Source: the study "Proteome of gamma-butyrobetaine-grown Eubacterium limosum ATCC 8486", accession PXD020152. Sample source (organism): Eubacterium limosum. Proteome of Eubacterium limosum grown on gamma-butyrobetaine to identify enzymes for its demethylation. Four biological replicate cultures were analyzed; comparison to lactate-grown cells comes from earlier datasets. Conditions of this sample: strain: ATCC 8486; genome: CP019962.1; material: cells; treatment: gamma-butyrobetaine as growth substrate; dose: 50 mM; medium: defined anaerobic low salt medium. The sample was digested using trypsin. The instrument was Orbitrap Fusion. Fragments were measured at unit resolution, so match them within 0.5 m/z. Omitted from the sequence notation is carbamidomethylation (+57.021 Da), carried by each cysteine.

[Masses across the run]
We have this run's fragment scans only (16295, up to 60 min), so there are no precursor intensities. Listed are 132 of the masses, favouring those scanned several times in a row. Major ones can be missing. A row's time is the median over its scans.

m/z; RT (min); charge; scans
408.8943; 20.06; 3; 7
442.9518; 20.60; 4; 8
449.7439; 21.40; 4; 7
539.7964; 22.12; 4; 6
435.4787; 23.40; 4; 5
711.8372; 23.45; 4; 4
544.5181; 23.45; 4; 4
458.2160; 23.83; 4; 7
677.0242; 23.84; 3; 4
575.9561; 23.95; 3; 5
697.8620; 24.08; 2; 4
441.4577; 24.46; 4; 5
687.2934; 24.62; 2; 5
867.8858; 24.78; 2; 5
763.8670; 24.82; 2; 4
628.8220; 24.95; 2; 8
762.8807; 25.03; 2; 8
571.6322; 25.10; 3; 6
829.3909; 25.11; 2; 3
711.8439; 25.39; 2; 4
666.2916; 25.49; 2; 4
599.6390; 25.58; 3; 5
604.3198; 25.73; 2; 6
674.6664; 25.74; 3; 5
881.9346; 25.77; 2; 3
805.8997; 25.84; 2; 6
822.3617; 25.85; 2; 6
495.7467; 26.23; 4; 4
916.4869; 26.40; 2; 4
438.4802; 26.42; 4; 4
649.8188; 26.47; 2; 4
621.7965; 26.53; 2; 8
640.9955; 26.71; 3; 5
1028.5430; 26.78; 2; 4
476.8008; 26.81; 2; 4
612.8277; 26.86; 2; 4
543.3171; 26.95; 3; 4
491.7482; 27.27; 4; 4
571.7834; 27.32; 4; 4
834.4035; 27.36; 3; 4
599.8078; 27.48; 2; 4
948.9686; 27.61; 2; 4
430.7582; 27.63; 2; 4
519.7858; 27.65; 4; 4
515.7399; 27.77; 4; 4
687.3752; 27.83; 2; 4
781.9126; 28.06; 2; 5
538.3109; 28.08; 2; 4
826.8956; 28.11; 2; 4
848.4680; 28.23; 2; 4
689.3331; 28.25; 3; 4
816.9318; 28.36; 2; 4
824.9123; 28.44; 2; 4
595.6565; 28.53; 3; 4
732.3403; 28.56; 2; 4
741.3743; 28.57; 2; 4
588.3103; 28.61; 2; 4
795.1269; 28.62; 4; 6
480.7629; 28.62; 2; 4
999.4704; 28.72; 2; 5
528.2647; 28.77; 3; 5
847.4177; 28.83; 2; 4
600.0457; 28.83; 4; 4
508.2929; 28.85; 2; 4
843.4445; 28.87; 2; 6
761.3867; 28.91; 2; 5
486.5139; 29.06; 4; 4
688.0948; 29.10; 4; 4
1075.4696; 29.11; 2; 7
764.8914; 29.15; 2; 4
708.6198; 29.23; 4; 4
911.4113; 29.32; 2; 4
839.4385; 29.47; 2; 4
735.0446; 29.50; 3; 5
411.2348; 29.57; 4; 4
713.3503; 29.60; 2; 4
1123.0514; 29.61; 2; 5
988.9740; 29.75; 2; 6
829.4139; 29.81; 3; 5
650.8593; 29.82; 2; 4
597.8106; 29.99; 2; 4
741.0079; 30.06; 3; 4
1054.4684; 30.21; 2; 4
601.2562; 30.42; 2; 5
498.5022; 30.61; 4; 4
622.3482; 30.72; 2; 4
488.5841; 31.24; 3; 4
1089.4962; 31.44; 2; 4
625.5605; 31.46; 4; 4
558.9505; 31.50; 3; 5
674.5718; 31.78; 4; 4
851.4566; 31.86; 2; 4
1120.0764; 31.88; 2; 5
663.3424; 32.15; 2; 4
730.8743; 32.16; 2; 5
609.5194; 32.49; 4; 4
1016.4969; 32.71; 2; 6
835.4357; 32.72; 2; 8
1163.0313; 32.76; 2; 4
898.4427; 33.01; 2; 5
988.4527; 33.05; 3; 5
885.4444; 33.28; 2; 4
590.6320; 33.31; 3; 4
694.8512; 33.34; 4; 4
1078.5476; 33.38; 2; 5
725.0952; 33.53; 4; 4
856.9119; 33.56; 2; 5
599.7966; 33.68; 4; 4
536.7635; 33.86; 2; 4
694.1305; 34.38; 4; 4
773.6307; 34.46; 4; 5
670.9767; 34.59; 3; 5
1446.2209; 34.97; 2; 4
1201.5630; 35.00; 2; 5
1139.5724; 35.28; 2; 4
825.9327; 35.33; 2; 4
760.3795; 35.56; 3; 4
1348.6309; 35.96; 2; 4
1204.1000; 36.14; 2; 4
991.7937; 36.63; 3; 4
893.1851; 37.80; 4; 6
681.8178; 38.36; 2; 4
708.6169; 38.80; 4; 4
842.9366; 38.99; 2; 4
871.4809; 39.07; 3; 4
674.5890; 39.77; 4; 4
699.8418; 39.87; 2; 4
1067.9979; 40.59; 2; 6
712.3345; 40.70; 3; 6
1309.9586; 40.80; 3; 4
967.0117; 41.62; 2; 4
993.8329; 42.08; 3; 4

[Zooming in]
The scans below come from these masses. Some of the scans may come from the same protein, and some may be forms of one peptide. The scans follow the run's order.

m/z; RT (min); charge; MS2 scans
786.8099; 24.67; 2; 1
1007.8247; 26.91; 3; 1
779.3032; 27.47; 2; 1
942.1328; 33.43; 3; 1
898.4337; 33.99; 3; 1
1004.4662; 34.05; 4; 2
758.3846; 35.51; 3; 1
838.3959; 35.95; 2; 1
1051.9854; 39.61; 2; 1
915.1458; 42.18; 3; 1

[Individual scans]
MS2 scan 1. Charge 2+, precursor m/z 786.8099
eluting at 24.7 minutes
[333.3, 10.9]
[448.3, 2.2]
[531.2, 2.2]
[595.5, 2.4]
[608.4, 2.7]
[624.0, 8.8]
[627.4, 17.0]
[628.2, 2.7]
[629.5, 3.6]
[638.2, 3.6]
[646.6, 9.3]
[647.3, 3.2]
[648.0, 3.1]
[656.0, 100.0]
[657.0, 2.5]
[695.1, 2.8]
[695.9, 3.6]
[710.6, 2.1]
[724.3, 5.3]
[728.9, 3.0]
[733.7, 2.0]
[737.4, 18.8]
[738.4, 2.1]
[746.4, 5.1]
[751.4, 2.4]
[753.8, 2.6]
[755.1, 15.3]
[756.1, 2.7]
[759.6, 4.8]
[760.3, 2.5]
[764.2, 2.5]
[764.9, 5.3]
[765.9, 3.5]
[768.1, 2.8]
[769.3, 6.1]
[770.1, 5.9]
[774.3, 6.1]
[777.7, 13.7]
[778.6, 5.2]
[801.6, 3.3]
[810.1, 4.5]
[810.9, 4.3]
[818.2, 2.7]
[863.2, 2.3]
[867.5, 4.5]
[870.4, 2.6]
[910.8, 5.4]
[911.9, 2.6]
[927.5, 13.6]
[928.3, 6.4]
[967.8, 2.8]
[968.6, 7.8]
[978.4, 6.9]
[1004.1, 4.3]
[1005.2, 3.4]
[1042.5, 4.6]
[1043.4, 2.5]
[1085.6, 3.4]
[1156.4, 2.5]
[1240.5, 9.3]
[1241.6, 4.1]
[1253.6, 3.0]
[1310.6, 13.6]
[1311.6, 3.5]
Candidate: VYGPNDGDM(+15.99)CDWK
P(correct): 0.99
Protein: Dihydrodipicolinate reductase (B2M23_10835, A0AAC9QUR9)
Peak annotations:
ion	m/z
y2	333.3
y3	448.3
y4	608.4
y10^2	627.4
y11^2	656.0
y12^2 or y5-H2O	737.4
parent-H2O^2	777.7
y6	870.4
y7	927.5
y7+i	928.3
y8	1042.5
y8+i	1043.4
y9	1156.4
b11	1240.5
b11+i	1241.6
y10	1253.6
y11	1310.6
y11+i	1311.6

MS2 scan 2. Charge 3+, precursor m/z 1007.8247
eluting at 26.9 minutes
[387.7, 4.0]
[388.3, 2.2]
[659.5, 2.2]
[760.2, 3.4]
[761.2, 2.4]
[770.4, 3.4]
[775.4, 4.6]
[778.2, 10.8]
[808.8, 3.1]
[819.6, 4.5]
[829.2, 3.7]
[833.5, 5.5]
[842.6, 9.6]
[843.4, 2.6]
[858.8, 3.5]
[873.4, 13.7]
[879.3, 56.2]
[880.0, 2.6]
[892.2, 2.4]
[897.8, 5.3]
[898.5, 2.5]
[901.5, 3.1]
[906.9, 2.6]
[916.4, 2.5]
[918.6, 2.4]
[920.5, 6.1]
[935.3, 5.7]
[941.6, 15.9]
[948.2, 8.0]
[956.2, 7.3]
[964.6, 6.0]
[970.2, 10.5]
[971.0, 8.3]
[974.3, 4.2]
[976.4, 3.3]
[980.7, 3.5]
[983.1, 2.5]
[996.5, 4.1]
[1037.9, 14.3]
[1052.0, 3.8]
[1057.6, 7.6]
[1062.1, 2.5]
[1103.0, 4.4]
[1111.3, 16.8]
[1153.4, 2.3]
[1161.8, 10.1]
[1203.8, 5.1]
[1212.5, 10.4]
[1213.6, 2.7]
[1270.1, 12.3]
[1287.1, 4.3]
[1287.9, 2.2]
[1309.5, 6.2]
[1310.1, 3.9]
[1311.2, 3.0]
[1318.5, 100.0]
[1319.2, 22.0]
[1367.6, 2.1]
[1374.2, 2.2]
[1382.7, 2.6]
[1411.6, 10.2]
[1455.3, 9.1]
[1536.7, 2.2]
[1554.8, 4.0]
Candidate: ISGEPDTTFYVEKPATVEHTCATVVNR
P(correct): 0.99
Protein: Dihydrodipicolinate reductase (B2M23_10835, A0AAC9QUR9)
Peak annotations:
ion	m/z
y3	388.3
y14^2	778.2
y23^3	879.3
b17^2	918.6
y8	920.5
y17^2	956.2
y26^3	970.2
b18^2	983.1
y18^2	1037.9
y9	1057.6
b10 or y19^2	1111.3
y20^2	1161.8
y21^2	1212.5
y22^2	1270.1
y23^2	1318.5
y24^2	1382.7
y25^2	1411.6
y14	1554.8

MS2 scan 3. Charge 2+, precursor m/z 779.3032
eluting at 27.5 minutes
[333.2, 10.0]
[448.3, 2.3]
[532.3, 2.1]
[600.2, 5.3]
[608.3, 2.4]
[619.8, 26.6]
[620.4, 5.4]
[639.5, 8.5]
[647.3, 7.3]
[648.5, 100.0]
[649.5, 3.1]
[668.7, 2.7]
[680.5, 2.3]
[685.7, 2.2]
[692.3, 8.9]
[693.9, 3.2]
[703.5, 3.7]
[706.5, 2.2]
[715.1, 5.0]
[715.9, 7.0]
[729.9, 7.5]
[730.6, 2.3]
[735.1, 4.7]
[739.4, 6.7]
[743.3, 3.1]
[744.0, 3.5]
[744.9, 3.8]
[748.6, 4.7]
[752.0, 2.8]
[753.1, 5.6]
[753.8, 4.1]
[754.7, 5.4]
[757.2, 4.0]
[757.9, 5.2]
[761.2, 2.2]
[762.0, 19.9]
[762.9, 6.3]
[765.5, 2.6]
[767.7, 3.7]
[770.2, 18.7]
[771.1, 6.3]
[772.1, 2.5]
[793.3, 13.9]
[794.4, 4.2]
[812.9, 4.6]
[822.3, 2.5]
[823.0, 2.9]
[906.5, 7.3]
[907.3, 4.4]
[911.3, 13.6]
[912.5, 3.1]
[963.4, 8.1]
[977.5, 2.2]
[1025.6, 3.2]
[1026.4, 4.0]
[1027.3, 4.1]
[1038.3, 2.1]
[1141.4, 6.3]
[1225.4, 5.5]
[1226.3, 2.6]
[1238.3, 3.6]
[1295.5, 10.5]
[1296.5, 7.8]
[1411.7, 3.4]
Compared with scan 1, the neutral mass is about 15.01 Da lighter. Shared peaks include that scan's y2, y3 and y4. Moved by the same mass, divided by the ion's charge: scan 1's b11 to 1225.4, y9 to 1141.4, y10^2 to 619.8, y11 to 1295.5, y11^2 to 648.5.
Candidate: VYGPN(+0.98)DGDMCDWK
P(correct): 0.98
Protein: Dihydrodipicolinate reductase (B2M23_10835, A0AAC9QUR9)
Peak annotations:
ion	m/z
y2	333.2
y3	448.3
b5	532.3
y4	608.3
y10^2	619.8
y11-H2O^2	639.5
b6	647.3
y11^2	648.5
y12^2	729.9
y5	739.4
parent-H2O^2	770.2
y7	911.3
y8	1026.4
y9	1141.4
b11	1225.4
b11+i	1226.3
y11	1295.5
y11+i	1296.5

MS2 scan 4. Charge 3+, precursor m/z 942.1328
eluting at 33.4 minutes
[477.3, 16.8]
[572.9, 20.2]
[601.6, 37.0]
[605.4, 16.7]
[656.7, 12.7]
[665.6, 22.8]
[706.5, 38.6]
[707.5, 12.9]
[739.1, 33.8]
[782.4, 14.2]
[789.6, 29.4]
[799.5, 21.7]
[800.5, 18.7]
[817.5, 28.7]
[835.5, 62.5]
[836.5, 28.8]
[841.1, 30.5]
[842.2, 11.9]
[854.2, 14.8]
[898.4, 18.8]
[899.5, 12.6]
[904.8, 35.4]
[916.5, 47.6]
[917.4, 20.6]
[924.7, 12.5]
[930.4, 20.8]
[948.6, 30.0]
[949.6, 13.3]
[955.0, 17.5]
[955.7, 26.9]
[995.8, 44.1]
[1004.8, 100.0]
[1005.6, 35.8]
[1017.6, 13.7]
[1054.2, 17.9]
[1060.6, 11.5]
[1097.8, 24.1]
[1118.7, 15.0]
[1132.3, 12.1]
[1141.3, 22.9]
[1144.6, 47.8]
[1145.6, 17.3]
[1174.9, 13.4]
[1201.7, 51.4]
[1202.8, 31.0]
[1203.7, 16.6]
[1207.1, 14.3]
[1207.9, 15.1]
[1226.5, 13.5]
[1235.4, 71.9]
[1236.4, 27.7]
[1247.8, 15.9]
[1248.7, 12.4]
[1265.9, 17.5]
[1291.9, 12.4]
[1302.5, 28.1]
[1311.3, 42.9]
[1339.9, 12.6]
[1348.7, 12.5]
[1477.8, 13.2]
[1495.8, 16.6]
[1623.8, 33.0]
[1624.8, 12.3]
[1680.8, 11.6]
Candidate: GNAIGMSSVVTTETFQGPVIETQCIGK
P(correct): 0.99
Protein: Dihydrodipicolinate reductase (B2M23_10835, A0AAC9QUR9)
Peak annotations:
ion	m/z
y4	477.3
y10^2	572.9
y11^2	601.6
y5	605.4
y12^2	665.6
y6	706.5
y6+i	707.5
y13^2	739.1
y14^2	789.6
b9-H2O	799.5
b9	817.5
y7	835.5
y7+i	836.5
b17^2	841.1
y15^2	854.2
b10-H2O	898.4
y16^2	904.8
b10	916.5
b10+i	917.4
y8	948.6
y8+i	949.6
y17^2	955.0
b20^2	995.8
y18^2	1004.8
b11	1017.6
y19^2	1054.2
y20^2	1097.8
b12	1118.7
y21-H2O^2	1132.3
y21^2	1141.3
y10	1144.6
y10+i	1145.6
b23^2	1174.9
y11	1201.7
y11+i	1202.8
y22^2	1207.1
y23^2	1235.4
y24^2	1291.9
b25^2	1311.3
b26^2	1339.9
b14	1348.7
b15-H2O	1477.8
b15	1495.8
b16	1623.8
b16+i	1624.8
b17	1680.8

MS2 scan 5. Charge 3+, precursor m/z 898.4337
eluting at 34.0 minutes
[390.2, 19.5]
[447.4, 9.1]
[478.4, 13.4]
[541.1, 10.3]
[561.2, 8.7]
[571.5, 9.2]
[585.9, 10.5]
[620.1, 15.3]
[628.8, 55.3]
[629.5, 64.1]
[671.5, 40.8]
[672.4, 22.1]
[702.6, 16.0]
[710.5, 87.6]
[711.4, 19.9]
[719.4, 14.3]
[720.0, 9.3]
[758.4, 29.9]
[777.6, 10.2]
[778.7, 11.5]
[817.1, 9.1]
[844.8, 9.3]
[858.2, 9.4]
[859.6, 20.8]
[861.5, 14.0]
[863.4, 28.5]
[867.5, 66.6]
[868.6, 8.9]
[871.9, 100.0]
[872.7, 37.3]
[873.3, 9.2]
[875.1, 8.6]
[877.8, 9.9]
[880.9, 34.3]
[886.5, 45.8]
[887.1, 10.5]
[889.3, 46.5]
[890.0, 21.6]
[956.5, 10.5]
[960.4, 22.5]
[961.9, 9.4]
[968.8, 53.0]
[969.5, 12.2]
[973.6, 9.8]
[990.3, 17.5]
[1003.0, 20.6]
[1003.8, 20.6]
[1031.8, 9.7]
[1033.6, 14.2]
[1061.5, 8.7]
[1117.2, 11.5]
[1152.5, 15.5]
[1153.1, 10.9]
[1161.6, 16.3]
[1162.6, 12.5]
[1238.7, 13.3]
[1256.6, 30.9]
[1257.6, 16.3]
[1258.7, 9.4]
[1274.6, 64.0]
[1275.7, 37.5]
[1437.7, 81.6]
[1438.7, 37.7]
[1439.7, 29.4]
Candidate: GIN(+0.98)AITTCEEAIYPWNTSPAITNR
P(correct): 0.75
Protein: Dihydrodipicolinate reductase (B2M23_10835, A0AAC9QUR9), if the peptide is right
Peak annotations:
ion	m/z
y3	390.2
b6	571.5
b12-H2O^2 or y11^2	628.8
y6	671.5
y12^2	710.5
b13^2	719.4
y7	758.4
y8	859.6
y9-NH3	956.5
b17^2	968.8
y9	973.6
b21^2	1152.5
b11	1161.6
b11+i	1162.6
y11-H2O	1238.7
y11	1256.6
y11+i	1257.6
b12	1274.6
b12+i	1275.7
b13	1437.7
b13+i	1438.7

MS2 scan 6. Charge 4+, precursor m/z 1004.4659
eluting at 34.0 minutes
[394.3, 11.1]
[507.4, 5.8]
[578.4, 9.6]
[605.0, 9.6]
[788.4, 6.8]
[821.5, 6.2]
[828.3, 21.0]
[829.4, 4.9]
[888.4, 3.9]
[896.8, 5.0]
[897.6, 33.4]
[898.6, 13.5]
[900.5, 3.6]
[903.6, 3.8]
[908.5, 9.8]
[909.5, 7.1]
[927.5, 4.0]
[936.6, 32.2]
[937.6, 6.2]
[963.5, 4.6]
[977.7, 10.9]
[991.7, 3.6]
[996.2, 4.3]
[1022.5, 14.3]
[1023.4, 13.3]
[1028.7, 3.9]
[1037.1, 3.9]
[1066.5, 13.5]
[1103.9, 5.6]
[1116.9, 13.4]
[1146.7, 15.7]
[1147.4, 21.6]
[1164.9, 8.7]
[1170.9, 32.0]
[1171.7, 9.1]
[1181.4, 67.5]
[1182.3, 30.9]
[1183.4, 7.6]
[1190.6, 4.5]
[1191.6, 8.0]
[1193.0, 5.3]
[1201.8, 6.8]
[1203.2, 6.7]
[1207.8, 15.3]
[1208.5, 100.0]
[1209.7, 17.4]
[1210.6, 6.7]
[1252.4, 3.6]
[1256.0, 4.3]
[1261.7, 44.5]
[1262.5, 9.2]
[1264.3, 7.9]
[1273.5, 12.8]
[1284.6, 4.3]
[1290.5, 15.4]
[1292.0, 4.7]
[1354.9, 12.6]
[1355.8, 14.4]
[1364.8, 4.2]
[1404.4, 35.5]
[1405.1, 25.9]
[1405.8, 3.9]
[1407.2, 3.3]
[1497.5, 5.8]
Candidate: AHGAGLTAEEFEEQIAHPETLEPSYVWNSNEALCSK
P(correct): 0.99
Protein: Dihydrodipicolinate reductase (B2M23_10835, A0AAC9QUR9)
Peak annotations:
ion	m/z
y3 or b5	394.3
y5	578.4
y10^2	605.0
y7	821.5
b16^2 or y14^2	828.3
y8	908.5
y9	1022.5
b11-H2O	1066.5
b21^2	1116.9
b31^3	1146.7
b22^2 or y20^2	1181.4
y10-H2O	1190.6
y10-NH3	1191.6
y10	1208.5
y10+i	1209.7
b34^3	1261.7
y22^2 or b24^2	1273.5
b35^3 or y11-NH3	1290.5
b25^2	1354.9
b26^2	1404.4
b27^2	1497.5

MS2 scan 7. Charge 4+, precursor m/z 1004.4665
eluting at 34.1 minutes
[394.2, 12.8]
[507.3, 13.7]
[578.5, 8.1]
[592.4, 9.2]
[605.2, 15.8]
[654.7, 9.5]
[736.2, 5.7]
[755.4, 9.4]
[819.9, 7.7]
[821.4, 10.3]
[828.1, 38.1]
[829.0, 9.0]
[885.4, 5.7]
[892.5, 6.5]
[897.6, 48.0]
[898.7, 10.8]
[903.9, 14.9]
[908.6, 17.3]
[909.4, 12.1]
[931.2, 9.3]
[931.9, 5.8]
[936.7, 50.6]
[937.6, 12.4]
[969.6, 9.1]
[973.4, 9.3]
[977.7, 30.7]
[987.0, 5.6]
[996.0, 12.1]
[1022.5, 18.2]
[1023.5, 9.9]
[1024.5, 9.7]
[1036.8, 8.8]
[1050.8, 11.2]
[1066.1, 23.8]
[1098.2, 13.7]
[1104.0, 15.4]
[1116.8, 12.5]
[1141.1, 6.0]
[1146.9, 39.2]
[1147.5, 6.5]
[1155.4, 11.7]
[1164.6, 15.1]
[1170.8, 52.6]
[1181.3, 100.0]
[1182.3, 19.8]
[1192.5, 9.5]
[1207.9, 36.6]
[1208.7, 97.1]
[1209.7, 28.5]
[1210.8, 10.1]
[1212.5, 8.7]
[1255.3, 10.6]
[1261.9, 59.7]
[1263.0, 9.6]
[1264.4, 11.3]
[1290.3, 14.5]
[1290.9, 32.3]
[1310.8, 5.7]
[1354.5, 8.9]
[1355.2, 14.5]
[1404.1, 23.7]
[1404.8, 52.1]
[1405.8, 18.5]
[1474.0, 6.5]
Same precursor as scan 6 and at about the same time. Shared peaks include that scan's b26^2, b31^3, y5, y7, y8, y9, y10 and y10^2.
Candidate: AHGAGLTAEEFEEQIAHPETLEPSYVWNSNEALCSK
P(correct): 0.99
Protein: Dihydrodipicolinate reductase (B2M23_10835, A0AAC9QUR9)
Peak annotations:
ion	m/z
y3 or b5	394.2
y4 or b6	507.3
y5	578.5
y10^2	605.2
y7	821.4
b16^2 or y14^2	828.1
y15^2	892.5
y8	908.6
y8+i	909.4
y9	1022.5
y9+i	1023.5
b28^3	1036.8
b21^2	1116.8
b31^3	1146.9
y20^2 or b22^2	1181.3
y10	1208.7
y10+i	1209.7
b24-H2O^2 or y22-H2O^2	1264.4
b26^2	1404.1

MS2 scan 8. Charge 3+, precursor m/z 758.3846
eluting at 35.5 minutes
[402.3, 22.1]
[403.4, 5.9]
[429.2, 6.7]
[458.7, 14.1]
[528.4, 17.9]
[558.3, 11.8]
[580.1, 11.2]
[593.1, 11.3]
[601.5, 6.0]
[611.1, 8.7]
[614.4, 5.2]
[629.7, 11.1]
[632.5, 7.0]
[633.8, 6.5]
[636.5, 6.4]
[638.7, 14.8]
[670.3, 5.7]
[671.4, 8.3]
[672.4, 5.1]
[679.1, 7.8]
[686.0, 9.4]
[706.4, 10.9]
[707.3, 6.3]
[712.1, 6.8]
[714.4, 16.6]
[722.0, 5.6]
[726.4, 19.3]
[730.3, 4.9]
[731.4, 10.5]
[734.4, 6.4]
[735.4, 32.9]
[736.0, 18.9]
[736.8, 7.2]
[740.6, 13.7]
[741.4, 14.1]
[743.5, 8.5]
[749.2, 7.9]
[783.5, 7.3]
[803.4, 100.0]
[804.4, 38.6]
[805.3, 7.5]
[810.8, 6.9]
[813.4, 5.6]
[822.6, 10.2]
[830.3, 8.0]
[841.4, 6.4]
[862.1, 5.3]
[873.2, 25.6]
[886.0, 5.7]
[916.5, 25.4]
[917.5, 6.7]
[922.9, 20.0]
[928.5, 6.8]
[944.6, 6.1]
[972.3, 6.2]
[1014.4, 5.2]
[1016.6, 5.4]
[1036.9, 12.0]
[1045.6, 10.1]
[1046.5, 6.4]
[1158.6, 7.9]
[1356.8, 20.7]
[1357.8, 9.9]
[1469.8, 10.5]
Candidate: SIEVVTEGGEILELPIEECR picked at isotope +1
P(correct): 0.90
Protein: UDP-N-acetylenolpyruvoylglucosamine reductase (murB, A0AAC9QVK2)
Peak annotations:
ion	m/z
y6^2	402.3
b4	429.2
b5	528.4
y9^2	580.1
b12^2	614.4
y10^2	636.5
b13^2	679.1
y5	706.4
y5+i	707.3
b14-H2O^2	726.4
b14^2	735.4
y6	803.4
y6+i	804.4
y14^2	822.6
y15^2	873.2
y7	916.5
y7+i	917.5
y16^2	922.9
y17^2	972.3
y18^2	1036.9
y8	1045.6
y8+i	1046.5
y9	1158.6
b13	1356.8
b13+i	1357.8
b14	1469.8

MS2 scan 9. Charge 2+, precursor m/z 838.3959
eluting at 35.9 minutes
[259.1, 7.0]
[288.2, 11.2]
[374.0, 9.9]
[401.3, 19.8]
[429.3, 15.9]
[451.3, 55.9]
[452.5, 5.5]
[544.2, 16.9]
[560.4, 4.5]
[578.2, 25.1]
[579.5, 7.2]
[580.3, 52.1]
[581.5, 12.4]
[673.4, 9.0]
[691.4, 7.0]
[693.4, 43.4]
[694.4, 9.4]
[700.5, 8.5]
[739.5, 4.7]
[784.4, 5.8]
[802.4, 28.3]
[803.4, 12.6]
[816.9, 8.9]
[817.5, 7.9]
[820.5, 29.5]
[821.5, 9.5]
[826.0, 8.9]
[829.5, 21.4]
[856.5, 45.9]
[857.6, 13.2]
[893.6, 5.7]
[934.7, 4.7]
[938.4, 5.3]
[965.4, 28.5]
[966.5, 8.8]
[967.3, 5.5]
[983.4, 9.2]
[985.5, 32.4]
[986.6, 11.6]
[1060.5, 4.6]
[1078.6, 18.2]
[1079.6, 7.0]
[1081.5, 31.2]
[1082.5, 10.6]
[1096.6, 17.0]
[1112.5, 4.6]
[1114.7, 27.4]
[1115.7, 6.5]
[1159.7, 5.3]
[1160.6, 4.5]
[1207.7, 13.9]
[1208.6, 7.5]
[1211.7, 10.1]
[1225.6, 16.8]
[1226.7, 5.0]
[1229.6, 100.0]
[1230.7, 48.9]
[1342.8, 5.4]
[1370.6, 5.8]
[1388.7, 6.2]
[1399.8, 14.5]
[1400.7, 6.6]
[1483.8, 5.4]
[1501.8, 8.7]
Candidate: EFGIDEEYLEYLR
P(correct): 0.99
Protein: Sigma 54-interacting transcriptional regulator (PTZ04_18790, A0ABT5UTK5)
Peak annotations:
ion	m/z
b2-H2O	259.1
y2	288.2
b4-H2O	429.3
y3	451.3
y3+i	452.5
b5-H2O	544.2
y4	580.3
y4+i	581.5
b6-H2O	673.4
b6	691.4
y5	693.4
y5+i	694.4
y11^2	700.5
b7-H2O	802.4
b7-H2O+i	803.4
b7	820.5
b7+i	821.5
parent-H2O^2	829.5
y6	856.5
y6+i	857.6
b8-H2O	965.4
b8-H2O+i	966.5
b8	983.4
y7	985.5
y7+i	986.6
b9-H2O	1078.6
b9-H2O+i	1079.6
b9	1096.6
y8	1114.7
y8+i	1115.7
b10-H2O	1207.7
b10-H2O+i	1208.6
y9-H2O	1211.7
b10	1225.6
b10+i	1226.7
y9	1229.6
y9+i	1230.7
y10	1342.8
b11-H2O	1370.6
b11	1388.7
y11	1399.8
y11+i	1400.7
b12-H2O	1483.8
b12	1501.8

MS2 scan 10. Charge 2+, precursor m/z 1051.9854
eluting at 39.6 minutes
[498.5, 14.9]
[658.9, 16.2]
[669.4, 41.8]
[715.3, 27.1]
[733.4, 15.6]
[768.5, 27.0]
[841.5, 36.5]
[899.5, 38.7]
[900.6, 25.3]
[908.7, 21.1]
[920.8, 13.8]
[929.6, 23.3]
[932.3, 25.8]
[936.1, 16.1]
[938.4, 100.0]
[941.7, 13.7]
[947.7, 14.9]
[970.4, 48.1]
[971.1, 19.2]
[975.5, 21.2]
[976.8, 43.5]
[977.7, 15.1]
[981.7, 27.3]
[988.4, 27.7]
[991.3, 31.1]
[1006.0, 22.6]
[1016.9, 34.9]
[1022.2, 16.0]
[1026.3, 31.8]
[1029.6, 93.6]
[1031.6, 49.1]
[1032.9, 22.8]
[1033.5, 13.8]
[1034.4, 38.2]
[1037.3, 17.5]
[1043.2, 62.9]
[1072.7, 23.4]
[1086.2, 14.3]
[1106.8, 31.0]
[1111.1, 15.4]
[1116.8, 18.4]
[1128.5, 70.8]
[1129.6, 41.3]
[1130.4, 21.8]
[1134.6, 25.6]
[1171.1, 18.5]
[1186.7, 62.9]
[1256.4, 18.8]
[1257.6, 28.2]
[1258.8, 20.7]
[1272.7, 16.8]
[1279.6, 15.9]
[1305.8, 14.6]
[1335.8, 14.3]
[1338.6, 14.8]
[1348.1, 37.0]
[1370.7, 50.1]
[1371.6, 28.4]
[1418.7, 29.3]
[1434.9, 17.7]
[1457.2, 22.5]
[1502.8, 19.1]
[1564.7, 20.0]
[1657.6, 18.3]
Candidate: DLPEFMIEGTAMVEETYK
P(correct): 0.99
Protein: Sigma 54-interacting transcriptional regulator (PTZ04_18790, A0ABT5UTK5)
Peak annotations:
ion	m/z
y5	669.4
b6-H2O	715.3
b6	733.4
y6	768.5
y7	899.5
y7+i	900.6
y16^2	938.4
y8	970.4
b8	975.5
parent-H2O^2	1043.2
y10	1128.5
y10+i	1129.6
y11	1257.6
y11+i	1258.8
y12	1370.7
y12+i	1371.6

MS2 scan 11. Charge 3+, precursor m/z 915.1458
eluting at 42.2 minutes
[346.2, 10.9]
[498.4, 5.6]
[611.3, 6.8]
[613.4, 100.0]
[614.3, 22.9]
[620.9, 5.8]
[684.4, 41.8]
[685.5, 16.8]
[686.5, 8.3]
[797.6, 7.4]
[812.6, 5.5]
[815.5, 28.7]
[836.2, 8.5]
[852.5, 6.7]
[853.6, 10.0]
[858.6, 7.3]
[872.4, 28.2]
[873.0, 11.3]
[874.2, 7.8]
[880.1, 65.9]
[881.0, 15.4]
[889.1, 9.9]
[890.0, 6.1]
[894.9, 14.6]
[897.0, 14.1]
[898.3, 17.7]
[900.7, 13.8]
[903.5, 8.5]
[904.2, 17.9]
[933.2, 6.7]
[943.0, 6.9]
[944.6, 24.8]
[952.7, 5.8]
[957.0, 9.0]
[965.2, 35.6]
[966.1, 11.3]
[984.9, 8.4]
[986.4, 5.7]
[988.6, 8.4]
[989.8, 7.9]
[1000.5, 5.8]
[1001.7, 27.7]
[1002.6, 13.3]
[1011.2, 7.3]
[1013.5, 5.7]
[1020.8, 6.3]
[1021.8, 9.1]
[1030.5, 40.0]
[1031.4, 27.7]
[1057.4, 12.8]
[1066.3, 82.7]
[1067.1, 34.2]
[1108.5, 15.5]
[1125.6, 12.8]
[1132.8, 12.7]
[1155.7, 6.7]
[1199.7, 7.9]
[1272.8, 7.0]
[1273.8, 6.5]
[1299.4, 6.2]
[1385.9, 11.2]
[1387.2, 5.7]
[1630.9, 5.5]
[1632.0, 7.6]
Candidate: VGLVELADGGTLFLDEIGEMAPGLQAK
P(correct): 0.99
Protein: Sigma 54-interacting transcriptional regulator (PTZ04_18790, A0ABT5UTK5)
Peak annotations:
ion	m/z
y3	346.2
b6	611.3
y6	613.4
y6+i	614.3
y7	684.4
y7+i	685.5
y8	815.5
b17^2	872.4
b18^2	900.7
y9	944.6
b19^2	965.2
y10	1001.7
y10+i	1002.6
b20-H2O^2	1021.8
b20^2	1030.5
b21^2	1066.3
b12	1125.6
b24^2	1199.7
b13	1272.8
b13+i	1273.8
b26^2	1299.4
b14	1385.9

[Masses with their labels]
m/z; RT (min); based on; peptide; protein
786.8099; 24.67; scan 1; VYGPNDGDM(+15.99)CDWK; Dihydrodipicolinate reductase (A0AAC9QUR9)
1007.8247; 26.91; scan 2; ISGEPDTTFYVEKPATVEHTCATVVNR; Dihydrodipicolinate reductase (A0AAC9QUR9)
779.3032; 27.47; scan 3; VYGPN(+0.98)DGDMCDWK; Dihydrodipicolinate reductase (A0AAC9QUR9)
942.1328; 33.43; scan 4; GNAIGMSSVVTTETFQGPVIETQCIGK; Dihydrodipicolinate reductase (A0AAC9QUR9)
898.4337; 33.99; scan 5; GIN(+0.98)AITTCEEAIYPWNTSPAITNR (uncertain); Dihydrodipicolinate reductase (A0AAC9QUR9), if the peptide is right
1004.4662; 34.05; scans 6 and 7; AHGAGLTAEEFEEQIAHPETLEPSYVWNSNEALCSK; Dihydrodipicolinate reductase (A0AAC9QUR9)
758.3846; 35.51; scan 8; SIEVVTEGGEILELPIEECR picked at isotope +1; murB
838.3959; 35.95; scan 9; EFGIDEEYLEYLR; Sigma 54-interacting transcriptional regulator (A0ABT5UTK5)
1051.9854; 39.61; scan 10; DLPEFMIEGTAMVEETYK; Sigma 54-interacting transcriptional regulator (A0ABT5UTK5)
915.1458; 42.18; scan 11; VGLVELADGGTLFLDEIGEMAPGLQAK; Sigma 54-interacting transcriptional regulator (A0ABT5UTK5)

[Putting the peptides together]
- Scans 1, 2, 3, 4, 6 and 7: 4 peptides of Dihydrodipicolinate reductase (B2M23_10835, A0AAC9QUR9). These scans cover residues 178-213 and 246-312 of its 347 residues. Scan 5 may belong here too.
- Scans 9, 10 and 11: 3 peptides of Sigma 54-interacting transcriptional regulator (PTZ04_18790, A0ABT5UTK5). These scans cover residues 7-19, 253-279 and 407-424 of its 477 residues.